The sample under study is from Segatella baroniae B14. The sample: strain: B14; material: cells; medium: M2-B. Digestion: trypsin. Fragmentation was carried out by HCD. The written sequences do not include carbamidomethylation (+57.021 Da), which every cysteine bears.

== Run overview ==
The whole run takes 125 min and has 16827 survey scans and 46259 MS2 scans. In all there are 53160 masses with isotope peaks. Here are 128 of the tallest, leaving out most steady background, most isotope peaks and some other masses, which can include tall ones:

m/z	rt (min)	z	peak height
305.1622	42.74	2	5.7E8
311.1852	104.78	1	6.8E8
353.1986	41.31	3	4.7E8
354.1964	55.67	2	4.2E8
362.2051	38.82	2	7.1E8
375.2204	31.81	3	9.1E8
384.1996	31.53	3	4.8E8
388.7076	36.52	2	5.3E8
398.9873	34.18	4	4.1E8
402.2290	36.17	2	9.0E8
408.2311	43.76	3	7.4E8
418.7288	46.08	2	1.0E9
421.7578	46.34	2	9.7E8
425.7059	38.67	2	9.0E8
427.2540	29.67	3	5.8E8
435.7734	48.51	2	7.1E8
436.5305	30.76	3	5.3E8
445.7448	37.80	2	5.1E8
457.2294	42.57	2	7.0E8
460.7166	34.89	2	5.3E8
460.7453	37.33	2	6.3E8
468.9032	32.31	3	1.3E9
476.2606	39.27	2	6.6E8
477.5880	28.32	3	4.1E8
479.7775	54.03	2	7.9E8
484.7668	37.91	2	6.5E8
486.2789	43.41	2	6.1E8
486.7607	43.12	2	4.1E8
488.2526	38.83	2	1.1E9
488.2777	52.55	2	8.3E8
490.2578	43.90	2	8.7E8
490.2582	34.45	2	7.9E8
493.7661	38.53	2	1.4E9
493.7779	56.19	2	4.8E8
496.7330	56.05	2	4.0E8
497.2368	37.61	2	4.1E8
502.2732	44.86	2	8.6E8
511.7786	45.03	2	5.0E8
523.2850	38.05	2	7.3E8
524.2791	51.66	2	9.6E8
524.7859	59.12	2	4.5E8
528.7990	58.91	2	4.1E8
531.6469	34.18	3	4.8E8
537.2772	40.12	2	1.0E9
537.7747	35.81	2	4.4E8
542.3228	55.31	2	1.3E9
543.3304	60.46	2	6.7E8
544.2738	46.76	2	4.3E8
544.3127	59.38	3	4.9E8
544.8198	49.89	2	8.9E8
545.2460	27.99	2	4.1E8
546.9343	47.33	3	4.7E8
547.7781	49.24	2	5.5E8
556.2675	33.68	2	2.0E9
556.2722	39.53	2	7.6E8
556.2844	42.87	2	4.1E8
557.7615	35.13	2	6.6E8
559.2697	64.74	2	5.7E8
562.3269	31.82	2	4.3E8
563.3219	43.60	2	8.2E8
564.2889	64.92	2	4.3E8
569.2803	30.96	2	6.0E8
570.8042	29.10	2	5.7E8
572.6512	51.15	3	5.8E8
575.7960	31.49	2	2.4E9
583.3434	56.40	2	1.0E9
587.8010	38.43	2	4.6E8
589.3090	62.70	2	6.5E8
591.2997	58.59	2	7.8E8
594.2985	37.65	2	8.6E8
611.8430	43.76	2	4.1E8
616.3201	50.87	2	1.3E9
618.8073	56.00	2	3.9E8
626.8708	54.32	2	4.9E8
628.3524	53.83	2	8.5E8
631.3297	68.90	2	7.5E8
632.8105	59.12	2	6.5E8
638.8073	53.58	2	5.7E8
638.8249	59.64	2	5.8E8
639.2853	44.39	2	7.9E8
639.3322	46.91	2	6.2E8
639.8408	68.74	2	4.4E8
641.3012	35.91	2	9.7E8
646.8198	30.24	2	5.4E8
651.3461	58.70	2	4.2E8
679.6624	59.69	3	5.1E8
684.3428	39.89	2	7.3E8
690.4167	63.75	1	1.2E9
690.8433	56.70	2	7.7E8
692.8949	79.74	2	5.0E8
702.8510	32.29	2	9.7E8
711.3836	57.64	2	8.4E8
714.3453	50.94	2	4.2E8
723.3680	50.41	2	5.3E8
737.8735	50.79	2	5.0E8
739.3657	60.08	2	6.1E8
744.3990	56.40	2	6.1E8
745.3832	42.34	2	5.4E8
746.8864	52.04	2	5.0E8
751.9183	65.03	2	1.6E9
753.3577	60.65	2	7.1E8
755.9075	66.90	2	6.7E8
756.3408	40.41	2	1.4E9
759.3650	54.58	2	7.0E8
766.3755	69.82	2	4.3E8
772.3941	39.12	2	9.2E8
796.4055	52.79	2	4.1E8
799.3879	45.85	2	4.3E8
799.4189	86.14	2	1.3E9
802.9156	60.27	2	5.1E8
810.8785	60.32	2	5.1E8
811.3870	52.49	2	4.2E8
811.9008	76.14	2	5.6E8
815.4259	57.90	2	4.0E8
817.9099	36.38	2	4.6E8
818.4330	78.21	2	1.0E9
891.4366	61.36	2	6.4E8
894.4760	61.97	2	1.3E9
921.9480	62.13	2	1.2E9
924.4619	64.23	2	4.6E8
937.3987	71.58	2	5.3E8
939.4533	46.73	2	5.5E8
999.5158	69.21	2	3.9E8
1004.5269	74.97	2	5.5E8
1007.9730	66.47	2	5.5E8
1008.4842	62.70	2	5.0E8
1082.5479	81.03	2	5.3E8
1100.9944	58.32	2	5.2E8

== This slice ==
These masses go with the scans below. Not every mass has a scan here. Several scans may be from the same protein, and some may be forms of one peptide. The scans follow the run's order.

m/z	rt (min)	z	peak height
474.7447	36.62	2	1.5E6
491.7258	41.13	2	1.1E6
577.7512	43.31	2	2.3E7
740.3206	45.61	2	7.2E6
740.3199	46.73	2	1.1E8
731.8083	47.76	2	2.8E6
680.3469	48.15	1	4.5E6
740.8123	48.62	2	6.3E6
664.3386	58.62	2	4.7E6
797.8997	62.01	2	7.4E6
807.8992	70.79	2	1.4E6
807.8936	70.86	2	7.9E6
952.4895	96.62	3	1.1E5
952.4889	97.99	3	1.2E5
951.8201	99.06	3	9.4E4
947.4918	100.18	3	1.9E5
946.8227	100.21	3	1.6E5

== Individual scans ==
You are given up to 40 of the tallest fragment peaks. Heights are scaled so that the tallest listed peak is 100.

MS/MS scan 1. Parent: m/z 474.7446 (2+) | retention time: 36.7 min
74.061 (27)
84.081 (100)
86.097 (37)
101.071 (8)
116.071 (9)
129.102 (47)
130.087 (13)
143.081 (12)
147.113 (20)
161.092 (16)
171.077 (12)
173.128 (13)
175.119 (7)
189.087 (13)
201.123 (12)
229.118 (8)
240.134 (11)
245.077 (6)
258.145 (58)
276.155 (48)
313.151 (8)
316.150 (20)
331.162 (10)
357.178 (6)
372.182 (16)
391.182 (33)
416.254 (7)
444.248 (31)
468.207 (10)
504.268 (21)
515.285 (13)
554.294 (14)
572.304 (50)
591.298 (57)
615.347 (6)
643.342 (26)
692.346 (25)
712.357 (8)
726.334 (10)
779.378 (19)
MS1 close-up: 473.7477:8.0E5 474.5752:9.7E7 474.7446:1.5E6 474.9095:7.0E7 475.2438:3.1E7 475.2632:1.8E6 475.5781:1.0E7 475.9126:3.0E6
Proposed peptide: no peptide assigned
Part of the spectrum fits: KSDLAGASTSLDEK (3+, m/z 474.58): 147.113: y1, 276.155: y2, 331.162: b3, 391.182: y3, 444.248: b4, 504.268: y4, 515.285: b5, 572.304: b6, 591.298: y5, 643.342: b7, 692.346: y6, 779.378: y7

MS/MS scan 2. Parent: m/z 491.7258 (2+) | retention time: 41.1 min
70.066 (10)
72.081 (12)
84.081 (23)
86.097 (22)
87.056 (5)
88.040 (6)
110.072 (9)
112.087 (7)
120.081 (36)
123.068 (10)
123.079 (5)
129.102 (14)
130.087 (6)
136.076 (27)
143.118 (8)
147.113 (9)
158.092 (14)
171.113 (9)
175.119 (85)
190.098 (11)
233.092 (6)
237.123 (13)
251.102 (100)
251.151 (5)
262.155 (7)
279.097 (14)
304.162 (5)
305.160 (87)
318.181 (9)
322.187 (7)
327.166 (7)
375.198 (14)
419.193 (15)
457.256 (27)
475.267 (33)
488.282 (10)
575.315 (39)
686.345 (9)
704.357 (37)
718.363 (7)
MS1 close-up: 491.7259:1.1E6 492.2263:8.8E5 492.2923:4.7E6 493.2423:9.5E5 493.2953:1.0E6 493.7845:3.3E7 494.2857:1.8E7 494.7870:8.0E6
Proposed peptide: DYESLAER
Probability correct: 0.99
From: Uncharacterized protein (PBR_1712, D8DV96, Segatella baroniae)
Interpreted peaks: 175.119: y1, 304.162: y2, 375.198: y3, 488.282: y4, 575.315: y5, 704.357: y6, 279.097: b2, 158.092: y1-NH3, 686.345: y6-H2O, 88.040: a1, 251.102: a2, 86.097: immonium L/I, 112.087: immonium R-NH3, 136.076: immonium Y

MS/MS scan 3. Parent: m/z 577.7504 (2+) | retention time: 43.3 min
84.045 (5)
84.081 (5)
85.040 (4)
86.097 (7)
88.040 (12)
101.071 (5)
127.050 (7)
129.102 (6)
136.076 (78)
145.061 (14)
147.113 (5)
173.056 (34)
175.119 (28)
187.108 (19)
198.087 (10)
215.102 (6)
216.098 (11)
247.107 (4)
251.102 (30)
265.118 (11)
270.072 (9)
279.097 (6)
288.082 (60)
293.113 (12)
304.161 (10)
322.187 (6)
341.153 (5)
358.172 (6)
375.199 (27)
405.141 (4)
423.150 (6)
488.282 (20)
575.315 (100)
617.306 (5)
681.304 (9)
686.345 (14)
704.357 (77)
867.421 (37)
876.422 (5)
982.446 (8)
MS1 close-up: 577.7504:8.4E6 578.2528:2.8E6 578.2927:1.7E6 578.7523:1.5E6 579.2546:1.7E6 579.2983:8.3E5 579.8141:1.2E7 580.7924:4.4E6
Relative to scan 2, the neutral mass is about 172.05 Da heavier. The peaks in common include that scan's y1, y2, y3, y4, y5 and y6.
Proposed peptide: DGDYESLAER
Probability correct: 0.99
From: Uncharacterized protein (PBR_1712, D8DV96, Segatella baroniae)
Interpreted peaks: 175.119: y1, 304.161: y2, 375.199: y3, 488.282: y4, 575.315: y5, 704.357: y6, 867.421: y7, 982.446: y8, 173.056: b2, 288.082: b3, 358.172: y3-NH3, 686.345: y6-H2O, 270.072: b3-H2O, 88.040: a1, 145.061: a2, 251.102: DY-CO internal, 265.118: YE-CO internal, 279.097: DY internal, 293.113: YE internal, 84.045: immonium E-H2O, 86.097: immonium L/I, 136.076: immonium Y

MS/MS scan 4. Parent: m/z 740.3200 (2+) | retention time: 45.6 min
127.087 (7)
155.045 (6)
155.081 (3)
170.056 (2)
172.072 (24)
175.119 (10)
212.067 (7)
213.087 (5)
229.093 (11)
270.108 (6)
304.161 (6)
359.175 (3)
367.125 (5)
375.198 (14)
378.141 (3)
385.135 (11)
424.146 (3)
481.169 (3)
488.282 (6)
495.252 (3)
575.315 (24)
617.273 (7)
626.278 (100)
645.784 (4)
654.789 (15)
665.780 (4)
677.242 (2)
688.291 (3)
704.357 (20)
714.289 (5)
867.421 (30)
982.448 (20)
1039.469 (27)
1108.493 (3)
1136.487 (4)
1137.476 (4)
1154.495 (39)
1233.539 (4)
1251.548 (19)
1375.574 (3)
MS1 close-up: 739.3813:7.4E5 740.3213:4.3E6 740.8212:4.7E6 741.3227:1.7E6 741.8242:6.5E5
Relative to scan 3, the neutral mass is about 325.14 Da heavier. Shared peaks include that scan's y1, y2, y3, y4, y5, y6, y7 and y8.
Proposed peptide: NGGPDGDYESLAER
Probability correct: 0.99
From: Uncharacterized protein (PBR_1712, D8DV96, Segatella baroniae)
Interpreted peaks: 175.119: y1, 304.161: y2, 375.198: y3, 488.282: y4, 575.315: y5, 704.357: y6, 867.421: y7, 982.448: y8, 1039.469: y9, 1154.495: y10, 1251.548: y11, 626.278: y11²⁺, 654.789: y12²⁺, 172.072: b2, 229.093: b3, 1136.487: y10-H2O, 1137.476: y10-NH3, 1233.539: y11-H2O, 617.273: y11-H2O²⁺, 645.784: y12-H2O²⁺, 155.045: b2-NH3, 212.067: b3-NH3, 424.146: b5-NH3, 481.169: b6-NH3, 127.087: GP-CO internal, 155.081: GP internal, 213.087: PD internal, 270.108: GPD internal, 385.135: PDGD internal, 677.242: PDGDYE internal

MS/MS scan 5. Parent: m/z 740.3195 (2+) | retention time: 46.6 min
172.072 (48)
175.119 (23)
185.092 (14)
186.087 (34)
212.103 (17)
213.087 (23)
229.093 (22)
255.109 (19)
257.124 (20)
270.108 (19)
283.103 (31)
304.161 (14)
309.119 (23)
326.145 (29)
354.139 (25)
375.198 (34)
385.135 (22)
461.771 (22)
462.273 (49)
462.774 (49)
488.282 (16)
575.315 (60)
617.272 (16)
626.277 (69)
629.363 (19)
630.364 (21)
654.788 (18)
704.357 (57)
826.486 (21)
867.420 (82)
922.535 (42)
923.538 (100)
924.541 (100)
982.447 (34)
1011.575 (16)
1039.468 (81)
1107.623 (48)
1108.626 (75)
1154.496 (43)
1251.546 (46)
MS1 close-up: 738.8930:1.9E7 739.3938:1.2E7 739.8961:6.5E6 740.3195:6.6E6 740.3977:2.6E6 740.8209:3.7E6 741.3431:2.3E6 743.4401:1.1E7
The same precursor as scan 4. Shared peaks include scan 4's y6, y7, y8, y9, y10, y11, y11²⁺ and y12²⁺.
Proposed peptide: NGGPDGDYESLAER
Probability correct: 0.99
From: Uncharacterized protein (PBR_1712, D8DV96, Segatella baroniae)
Interpreted peaks: 175.119: y1, 304.161: y2, 375.198: y3, 488.282: y4, 575.315: y5, 704.357: y6, 867.420: y7, 982.447: y8, 1039.468: y9, 1154.496: y10, 1251.546: y11, 626.277: y11²⁺, 654.788: y12²⁺, 172.072: b2, 229.093: b3, 326.145: b4, 617.272: y11-H2O²⁺, 309.119: b4-NH3, 185.092: PD-CO internal, 212.103: GGP internal, 213.087: PD internal, 270.108: GPD internal, 385.135: PDGD internal

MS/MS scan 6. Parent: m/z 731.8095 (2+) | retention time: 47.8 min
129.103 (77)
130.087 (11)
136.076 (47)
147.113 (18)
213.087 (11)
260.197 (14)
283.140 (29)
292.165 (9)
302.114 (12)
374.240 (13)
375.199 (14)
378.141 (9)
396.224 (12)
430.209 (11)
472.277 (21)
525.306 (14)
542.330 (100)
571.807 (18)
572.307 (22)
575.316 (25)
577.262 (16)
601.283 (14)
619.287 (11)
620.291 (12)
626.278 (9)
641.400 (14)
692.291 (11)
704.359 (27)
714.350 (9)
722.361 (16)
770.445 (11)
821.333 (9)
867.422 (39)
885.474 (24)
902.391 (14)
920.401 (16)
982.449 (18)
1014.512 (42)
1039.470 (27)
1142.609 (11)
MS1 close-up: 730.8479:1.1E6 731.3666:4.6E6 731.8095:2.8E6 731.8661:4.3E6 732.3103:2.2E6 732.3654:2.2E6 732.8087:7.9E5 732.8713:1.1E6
Relative to scan 5, this peptide measures about 17.02 Da lighter. Recurring here: scan 5's y3, y5, y6, y7, y8, y9 and y11²⁺.
Proposed peptide: N(-17.03)GGPDGDYESLAER
Probability correct: 0.70
Alternative assignments: none of these (confidence 0.30)
From: Uncharacterized protein (PBR_1712, D8DV96, Segatella baroniae), if the peptide is right
Interpreted peaks: 375.199: y3, 575.316: y5, 704.359: y6, 867.422: y7, 982.449: y8, 1039.470: y9, 626.278: y11²⁺, 136.076: immonium Y

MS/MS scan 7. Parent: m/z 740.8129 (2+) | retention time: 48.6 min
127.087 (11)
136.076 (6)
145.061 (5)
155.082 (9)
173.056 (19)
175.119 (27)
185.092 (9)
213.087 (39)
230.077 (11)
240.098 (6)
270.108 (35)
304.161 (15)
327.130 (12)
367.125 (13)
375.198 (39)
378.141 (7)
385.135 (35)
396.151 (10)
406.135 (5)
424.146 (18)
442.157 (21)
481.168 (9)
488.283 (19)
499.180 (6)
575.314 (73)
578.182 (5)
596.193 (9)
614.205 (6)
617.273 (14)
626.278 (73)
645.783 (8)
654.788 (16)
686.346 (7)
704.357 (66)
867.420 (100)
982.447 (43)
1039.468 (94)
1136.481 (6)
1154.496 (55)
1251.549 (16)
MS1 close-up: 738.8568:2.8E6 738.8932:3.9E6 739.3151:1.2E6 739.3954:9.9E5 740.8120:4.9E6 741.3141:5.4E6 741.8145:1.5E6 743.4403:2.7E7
Relative to scan 4, the neutral mass is about 0.99 Da heavier. Recurring here: that scan's y6, y7, y8, y9, y10, y11, y11²⁺ and y12²⁺. Shifted by that mass: scan 4's b2 to 173.056, b3 to 230.077.
Proposed peptide: N(+0.98)GGPDGDYESLAER
Probability correct: 0.99
From: Uncharacterized protein (PBR_1712, D8DV96, Segatella baroniae)
Interpreted peaks: 175.119: y1, 304.161: y2, 375.198: y3, 488.283: y4, 575.314: y5, 704.357: y6, 867.420: y7, 982.447: y8, 1039.468: y9, 1154.496: y10, 1251.549: y11, 626.278: y11²⁺, 654.788: y12²⁺, 173.056: b2, 230.077: b3, 327.130: b4, 442.157: b5, 499.180: b6, 614.205: b7, 686.346: y6-H2O, 1136.481: y10-H2O, 617.273: y11-H2O²⁺, 645.783: y12-H2O²⁺, 424.146: b5-H2O, 481.168: b6-H2O, 596.193: b7-H2O, 145.061: a2, 127.087: GP-CO internal, 155.082: GP internal, 185.092: PD-CO internal, 213.087: PD internal, 270.108: GPD internal, 385.135: PDGD internal, 136.076: immonium Y

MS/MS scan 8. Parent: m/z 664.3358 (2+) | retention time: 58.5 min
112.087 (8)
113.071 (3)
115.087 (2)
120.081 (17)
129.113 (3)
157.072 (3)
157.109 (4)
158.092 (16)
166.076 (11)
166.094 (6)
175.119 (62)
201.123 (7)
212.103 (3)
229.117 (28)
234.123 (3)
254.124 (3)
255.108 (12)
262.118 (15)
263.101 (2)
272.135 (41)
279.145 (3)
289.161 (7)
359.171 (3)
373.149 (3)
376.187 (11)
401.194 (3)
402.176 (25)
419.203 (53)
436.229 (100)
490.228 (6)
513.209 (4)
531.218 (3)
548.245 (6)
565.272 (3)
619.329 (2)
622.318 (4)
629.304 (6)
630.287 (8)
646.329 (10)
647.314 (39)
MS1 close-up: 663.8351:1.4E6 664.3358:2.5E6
Proposed peptide: not identified

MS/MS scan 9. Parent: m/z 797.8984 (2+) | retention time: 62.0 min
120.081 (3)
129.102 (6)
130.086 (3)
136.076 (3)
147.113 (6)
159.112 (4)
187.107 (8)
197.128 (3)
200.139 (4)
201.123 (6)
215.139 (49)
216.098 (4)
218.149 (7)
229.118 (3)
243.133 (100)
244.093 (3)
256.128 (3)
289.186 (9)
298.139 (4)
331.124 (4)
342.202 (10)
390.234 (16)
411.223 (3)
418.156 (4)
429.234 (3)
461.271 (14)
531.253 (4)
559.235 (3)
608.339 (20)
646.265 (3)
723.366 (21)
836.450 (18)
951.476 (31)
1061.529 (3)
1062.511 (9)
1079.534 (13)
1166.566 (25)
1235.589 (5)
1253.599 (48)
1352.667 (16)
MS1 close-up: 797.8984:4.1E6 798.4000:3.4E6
Proposed peptide: LEVSSQDLDFATAAK
Probability correct: 0.99
From: Beta sliding clamp (dnaN, D8DYV6, Segatella baroniae)
Interpreted peaks: 147.113: y1, 218.149: y2, 289.186: y3, 390.234: y4, 461.271: y5, 608.339: y6, 723.366: y7, 836.450: y8, 951.476: y9, 1079.534: y10, 1166.566: y11, 1253.599: y12, 1352.667: y13, 243.133: b2, 342.202: b3, 429.234: b4, 129.102: y1-H2O, 130.086: y1-NH3, 200.139: y2-H2O, 201.123: y2-NH3, 1061.529: y10-H2O, 1062.511: y10-NH3, 1235.589: y12-H2O, 411.223: b4-H2O, 215.139: a2, 159.112: VS-CO internal, 187.107: VS internal, 216.098: SQ internal, 229.118: EV internal, 244.093: QD internal, 331.124: SQD internal, 418.156: SSQD internal, 120.081: immonium F

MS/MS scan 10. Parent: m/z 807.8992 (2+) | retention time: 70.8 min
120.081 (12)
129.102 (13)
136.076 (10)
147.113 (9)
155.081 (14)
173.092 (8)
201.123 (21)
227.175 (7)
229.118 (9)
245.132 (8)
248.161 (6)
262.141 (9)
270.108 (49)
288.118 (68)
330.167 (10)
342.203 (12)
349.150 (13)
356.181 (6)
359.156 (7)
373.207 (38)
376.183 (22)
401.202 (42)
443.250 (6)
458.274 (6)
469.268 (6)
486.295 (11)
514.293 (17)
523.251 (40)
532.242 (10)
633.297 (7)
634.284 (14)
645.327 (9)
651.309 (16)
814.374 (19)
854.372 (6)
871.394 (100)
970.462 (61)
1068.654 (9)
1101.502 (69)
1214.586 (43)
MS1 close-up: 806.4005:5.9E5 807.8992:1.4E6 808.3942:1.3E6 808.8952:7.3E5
Proposed peptide: ATDILMVGYQFNDK
Probability correct: 0.90
From: Uncharacterized protein (PBR_1712, D8DV96, Segatella baroniae)
Interpreted peaks: 147.113: y1, 262.141: y2, 376.183: y3, 523.251: y4, 651.309: y5, 814.374: y6, 871.394: y7, 970.462: y8, 1101.502: y9, 1214.586: y10, 173.092: b2, 288.118: b3, 401.202: b4, 645.327: b6, 129.102: y1-H2O, 359.156: y3-NH3, 633.297: y5-H2O, 634.284: y5-NH3, 854.372: y7-NH3, 155.081: b2-H2O, 270.108: b3-H2O, 373.207: a4, 201.123: DI-CO internal, 227.175: IL internal, 229.118: DI internal, 245.132: LM internal, 330.167: TDI internal, 342.203: DIL internal, 349.150: GYQ internal, 443.250: TDIL internal, 120.081: immonium F, 136.076: immonium Y

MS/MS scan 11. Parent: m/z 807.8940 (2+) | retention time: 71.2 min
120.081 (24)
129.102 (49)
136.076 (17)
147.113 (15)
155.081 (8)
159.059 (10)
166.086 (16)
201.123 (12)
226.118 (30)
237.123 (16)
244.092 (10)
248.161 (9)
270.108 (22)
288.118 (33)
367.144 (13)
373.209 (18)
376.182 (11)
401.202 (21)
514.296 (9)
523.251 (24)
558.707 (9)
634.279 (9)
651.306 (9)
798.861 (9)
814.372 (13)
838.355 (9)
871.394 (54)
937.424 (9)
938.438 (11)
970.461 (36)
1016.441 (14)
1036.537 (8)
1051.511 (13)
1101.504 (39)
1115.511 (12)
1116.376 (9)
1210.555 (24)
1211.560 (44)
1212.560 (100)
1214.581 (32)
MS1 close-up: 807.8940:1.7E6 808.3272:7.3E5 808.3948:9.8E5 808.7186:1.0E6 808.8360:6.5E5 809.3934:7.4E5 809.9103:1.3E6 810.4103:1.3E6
The same precursor as scan 10 and at about the same time. Recurring here: that scan's y3, y4, y5, y6, y7, y8, y9 and y10.
Proposed peptide: ATDILMVGYQFNDK
Probability correct: 0.99
From: Uncharacterized protein (PBR_1712, D8DV96, Segatella baroniae)
Interpreted peaks: 147.113: y1, 376.182: y3, 523.251: y4, 651.306: y5, 814.372: y6, 871.394: y7, 970.461: y8, 1101.504: y9, 1214.581: y10, 288.118: b3, 401.202: b4, 129.102: y1-H2O, 634.279: y5-NH3, 155.081: b2-H2O, 270.108: b3-H2O, 373.209: a4, 120.081: immonium F, 136.076: immonium Y

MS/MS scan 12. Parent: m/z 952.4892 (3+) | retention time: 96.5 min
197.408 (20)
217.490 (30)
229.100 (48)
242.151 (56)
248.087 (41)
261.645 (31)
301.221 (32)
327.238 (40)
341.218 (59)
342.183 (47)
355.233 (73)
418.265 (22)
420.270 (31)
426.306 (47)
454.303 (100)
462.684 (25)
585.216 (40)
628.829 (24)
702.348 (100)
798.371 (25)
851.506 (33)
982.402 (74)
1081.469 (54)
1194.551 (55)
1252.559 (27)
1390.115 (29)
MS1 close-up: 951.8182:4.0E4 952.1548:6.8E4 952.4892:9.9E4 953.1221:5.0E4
Proposed peptide: AGIIVPATQPENEDVLM(+15.99)LIMPMLLND with an M+2 precursor
Probability correct: 0.35
Alternative assignments: AGIIVPATQPENEDVLMLIM(+15.99)PMLLND with an M+2 precursor (confidence 0.20); none of these (confidence 0.45)
Positional isomers that this scan does not fully resolve.
From: Beta sliding clamp (dnaN, D8DYV6, Segatella baroniae), if the peptide is right
Interpreted peaks under the best match: 248.087: y2, 702.348: y6, 242.151: b3, 355.233: b4, 454.303: b5, 851.506: b9, 327.238: a4, 426.306: a5, 341.218: LLN internal, 342.183: IMP internal, 585.216: PENED internal

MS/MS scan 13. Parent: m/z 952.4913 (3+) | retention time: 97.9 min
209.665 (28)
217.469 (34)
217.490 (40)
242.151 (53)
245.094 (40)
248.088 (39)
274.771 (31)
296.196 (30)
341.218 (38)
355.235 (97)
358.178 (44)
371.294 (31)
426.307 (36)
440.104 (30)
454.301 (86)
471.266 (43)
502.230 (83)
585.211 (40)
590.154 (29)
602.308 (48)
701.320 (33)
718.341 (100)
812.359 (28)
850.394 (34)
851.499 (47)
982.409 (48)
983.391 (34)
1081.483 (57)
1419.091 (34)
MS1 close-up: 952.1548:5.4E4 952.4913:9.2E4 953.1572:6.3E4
Proposed peptide: AGIIVPATQPENEDVLMLIMPM(+15.99)LLND with an M+2 precursor
Probability correct: 0.55
Alternative assignments: none of these (confidence 0.45)
From: Beta sliding clamp (dnaN, D8DYV6, Segatella baroniae), if the peptide is right
Interpreted peaks: 248.088: y2, 718.341: y6, 242.151: b3, 355.235: b4, 454.301: b5, 851.499: b9, 701.320: y6-NH3, 426.307: a5, 341.218: LLN internal, 358.178: PM(+15.99)L internal, 471.266: PM(+15.99)LL internal

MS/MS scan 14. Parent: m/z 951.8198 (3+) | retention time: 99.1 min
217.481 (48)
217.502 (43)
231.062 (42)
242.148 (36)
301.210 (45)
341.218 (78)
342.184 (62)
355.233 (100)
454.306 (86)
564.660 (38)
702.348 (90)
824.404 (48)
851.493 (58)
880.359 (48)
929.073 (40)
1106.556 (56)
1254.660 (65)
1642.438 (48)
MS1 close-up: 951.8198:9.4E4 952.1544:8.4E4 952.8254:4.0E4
Proposed peptide: AGIIVPATQPENEDVLM(+15.99)LIMPMLLND
Probability correct: 0.35
Alternative assignments: AGIIVPATQPENEDVLMLIM(+15.99)PMLLND (confidence 0.25); none of these (confidence 0.40)
Positional isomers that this scan does not fully resolve.
From: Beta sliding clamp (dnaN, D8DYV6, Segatella baroniae), if the peptide is right
Interpreted peaks under the best match: 702.348: y6, 242.148: b3, 355.233: b4, 454.306: b5, 851.493: b9, 231.062: y2-NH3, 341.218: LLN internal, 342.184: IMP internal

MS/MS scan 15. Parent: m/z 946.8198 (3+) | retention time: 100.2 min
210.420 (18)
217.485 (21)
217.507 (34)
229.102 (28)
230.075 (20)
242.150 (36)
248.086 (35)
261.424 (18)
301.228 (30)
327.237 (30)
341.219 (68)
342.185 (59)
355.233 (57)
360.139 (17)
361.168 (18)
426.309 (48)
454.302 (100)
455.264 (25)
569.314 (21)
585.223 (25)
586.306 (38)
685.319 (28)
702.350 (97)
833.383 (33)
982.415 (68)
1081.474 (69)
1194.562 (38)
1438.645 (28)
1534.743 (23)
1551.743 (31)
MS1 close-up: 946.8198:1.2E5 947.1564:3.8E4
Proposed peptide: AGIIVPATQPENEDVLMLIMPMLLND with an M+1 precursor
Probability correct: 0.80
Alternative assignments: AGIIVPATQPEN(+0.98)EDVLMLIMPMLLND (confidence 0.05)
Deamidation and a 13C precursor both add about 1 Da.
From: Beta sliding clamp (dnaN, D8DYV6, Segatella baroniae)
Interpreted peaks under the best match: 248.086: y2, 361.168: y3, 702.350: y6, 833.383: y7, 242.150: b3, 355.233: b4, 454.302: b5, 230.075: y2-H2O, 685.319: y6-NH3, 327.237: a4, 426.309: a5, 341.219: LLN internal, 342.185: IMP internal, 360.139: MPM internal, 455.264: LIMP internal, 569.314: PMLLN internal

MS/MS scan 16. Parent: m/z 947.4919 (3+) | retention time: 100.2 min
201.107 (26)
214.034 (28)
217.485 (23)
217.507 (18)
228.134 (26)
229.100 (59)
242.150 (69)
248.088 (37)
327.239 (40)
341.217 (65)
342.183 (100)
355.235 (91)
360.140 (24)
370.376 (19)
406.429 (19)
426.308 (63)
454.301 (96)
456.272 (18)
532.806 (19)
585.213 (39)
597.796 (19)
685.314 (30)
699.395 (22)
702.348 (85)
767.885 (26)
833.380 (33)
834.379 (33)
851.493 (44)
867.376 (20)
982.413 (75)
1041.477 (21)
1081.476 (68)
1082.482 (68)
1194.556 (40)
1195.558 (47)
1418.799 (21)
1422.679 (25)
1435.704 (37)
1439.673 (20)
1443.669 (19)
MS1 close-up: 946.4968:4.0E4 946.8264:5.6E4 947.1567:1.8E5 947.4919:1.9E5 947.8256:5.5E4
Proposed peptide: AGIIVPATQPENEDVLMLIMPMLLND with an M+3 precursor
Probability correct: 0.90
From: Beta sliding clamp (dnaN, D8DYV6, Segatella baroniae)
Interpreted peaks: 248.088: y2, 702.348: y6, 833.380: y7, 242.150: b3, 355.235: b4, 454.301: b5, 851.493: b9, 1435.704: b14, 685.314: y6-NH3, 327.239: a4, 426.308: a5, 341.217: LLN internal, 342.183: IMP internal, 360.140: MPM internal, 585.213: PENED internal, 834.379: y7 isotope

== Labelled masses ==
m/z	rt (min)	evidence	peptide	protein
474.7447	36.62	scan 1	unknown	-
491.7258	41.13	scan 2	DYESLAER	Uncharacterized protein (D8DV96)
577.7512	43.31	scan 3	DGDYESLAER	Uncharacterized protein (D8DV96)
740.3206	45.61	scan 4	NGGPDGDYESLAER	Uncharacterized protein (D8DV96)
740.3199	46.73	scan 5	NGGPDGDYESLAER	Uncharacterized protein (D8DV96)
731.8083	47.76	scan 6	N(-17.03)GGPDGDYESLAER (uncertain)	Uncharacterized protein (D8DV96), if the peptide is right
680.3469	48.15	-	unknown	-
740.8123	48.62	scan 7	N(+0.98)GGPDGDYESLAER	Uncharacterized protein (D8DV96)
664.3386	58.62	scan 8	unknown	-
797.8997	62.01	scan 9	LEVSSQDLDFATAAK	dnaN
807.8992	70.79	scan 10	ATDILMVGYQFNDK	Uncharacterized protein (D8DV96)
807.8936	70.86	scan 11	ATDILMVGYQFNDK	Uncharacterized protein (D8DV96)
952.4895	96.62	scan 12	AGIIVPATQPENEDVLM(+15.99)LIMPMLLND with an M+2 precursor (only a guess)	dnaN, if the peptide is right
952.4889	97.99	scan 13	AGIIVPATQPENEDVLMLIMPM(+15.99)LLND with an M+2 precursor (uncertain)	dnaN, if the peptide is right
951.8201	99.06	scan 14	AGIIVPATQPENEDVLM(+15.99)LIMPMLLND (only a guess)	dnaN, if the peptide is right
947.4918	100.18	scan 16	AGIIVPATQPENEDVLMLIMPMLLND with an M+3 precursor	dnaN
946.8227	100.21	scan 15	AGIIVPATQPENEDVLMLIMPMLLND with an M+1 precursor (uncertain)	dnaN

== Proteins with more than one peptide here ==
- Scans 2, 3, 4, 5, 7, 10 and 11: 4 peptides of Uncharacterized protein (PBR_1712, D8DV96, Segatella baroniae). These scans cover residues 21-34 and 111-124 of its 395 residues. Scan 6 may belong here too.
- Scans 9, 15 and 16: 2 peptides of Beta sliding clamp (dnaN, D8DYV6, Segatella baroniae). These scans cover residues 292-306 and 349-374 of its 374 residues. Scans 12, 13 and 14 may belong here too.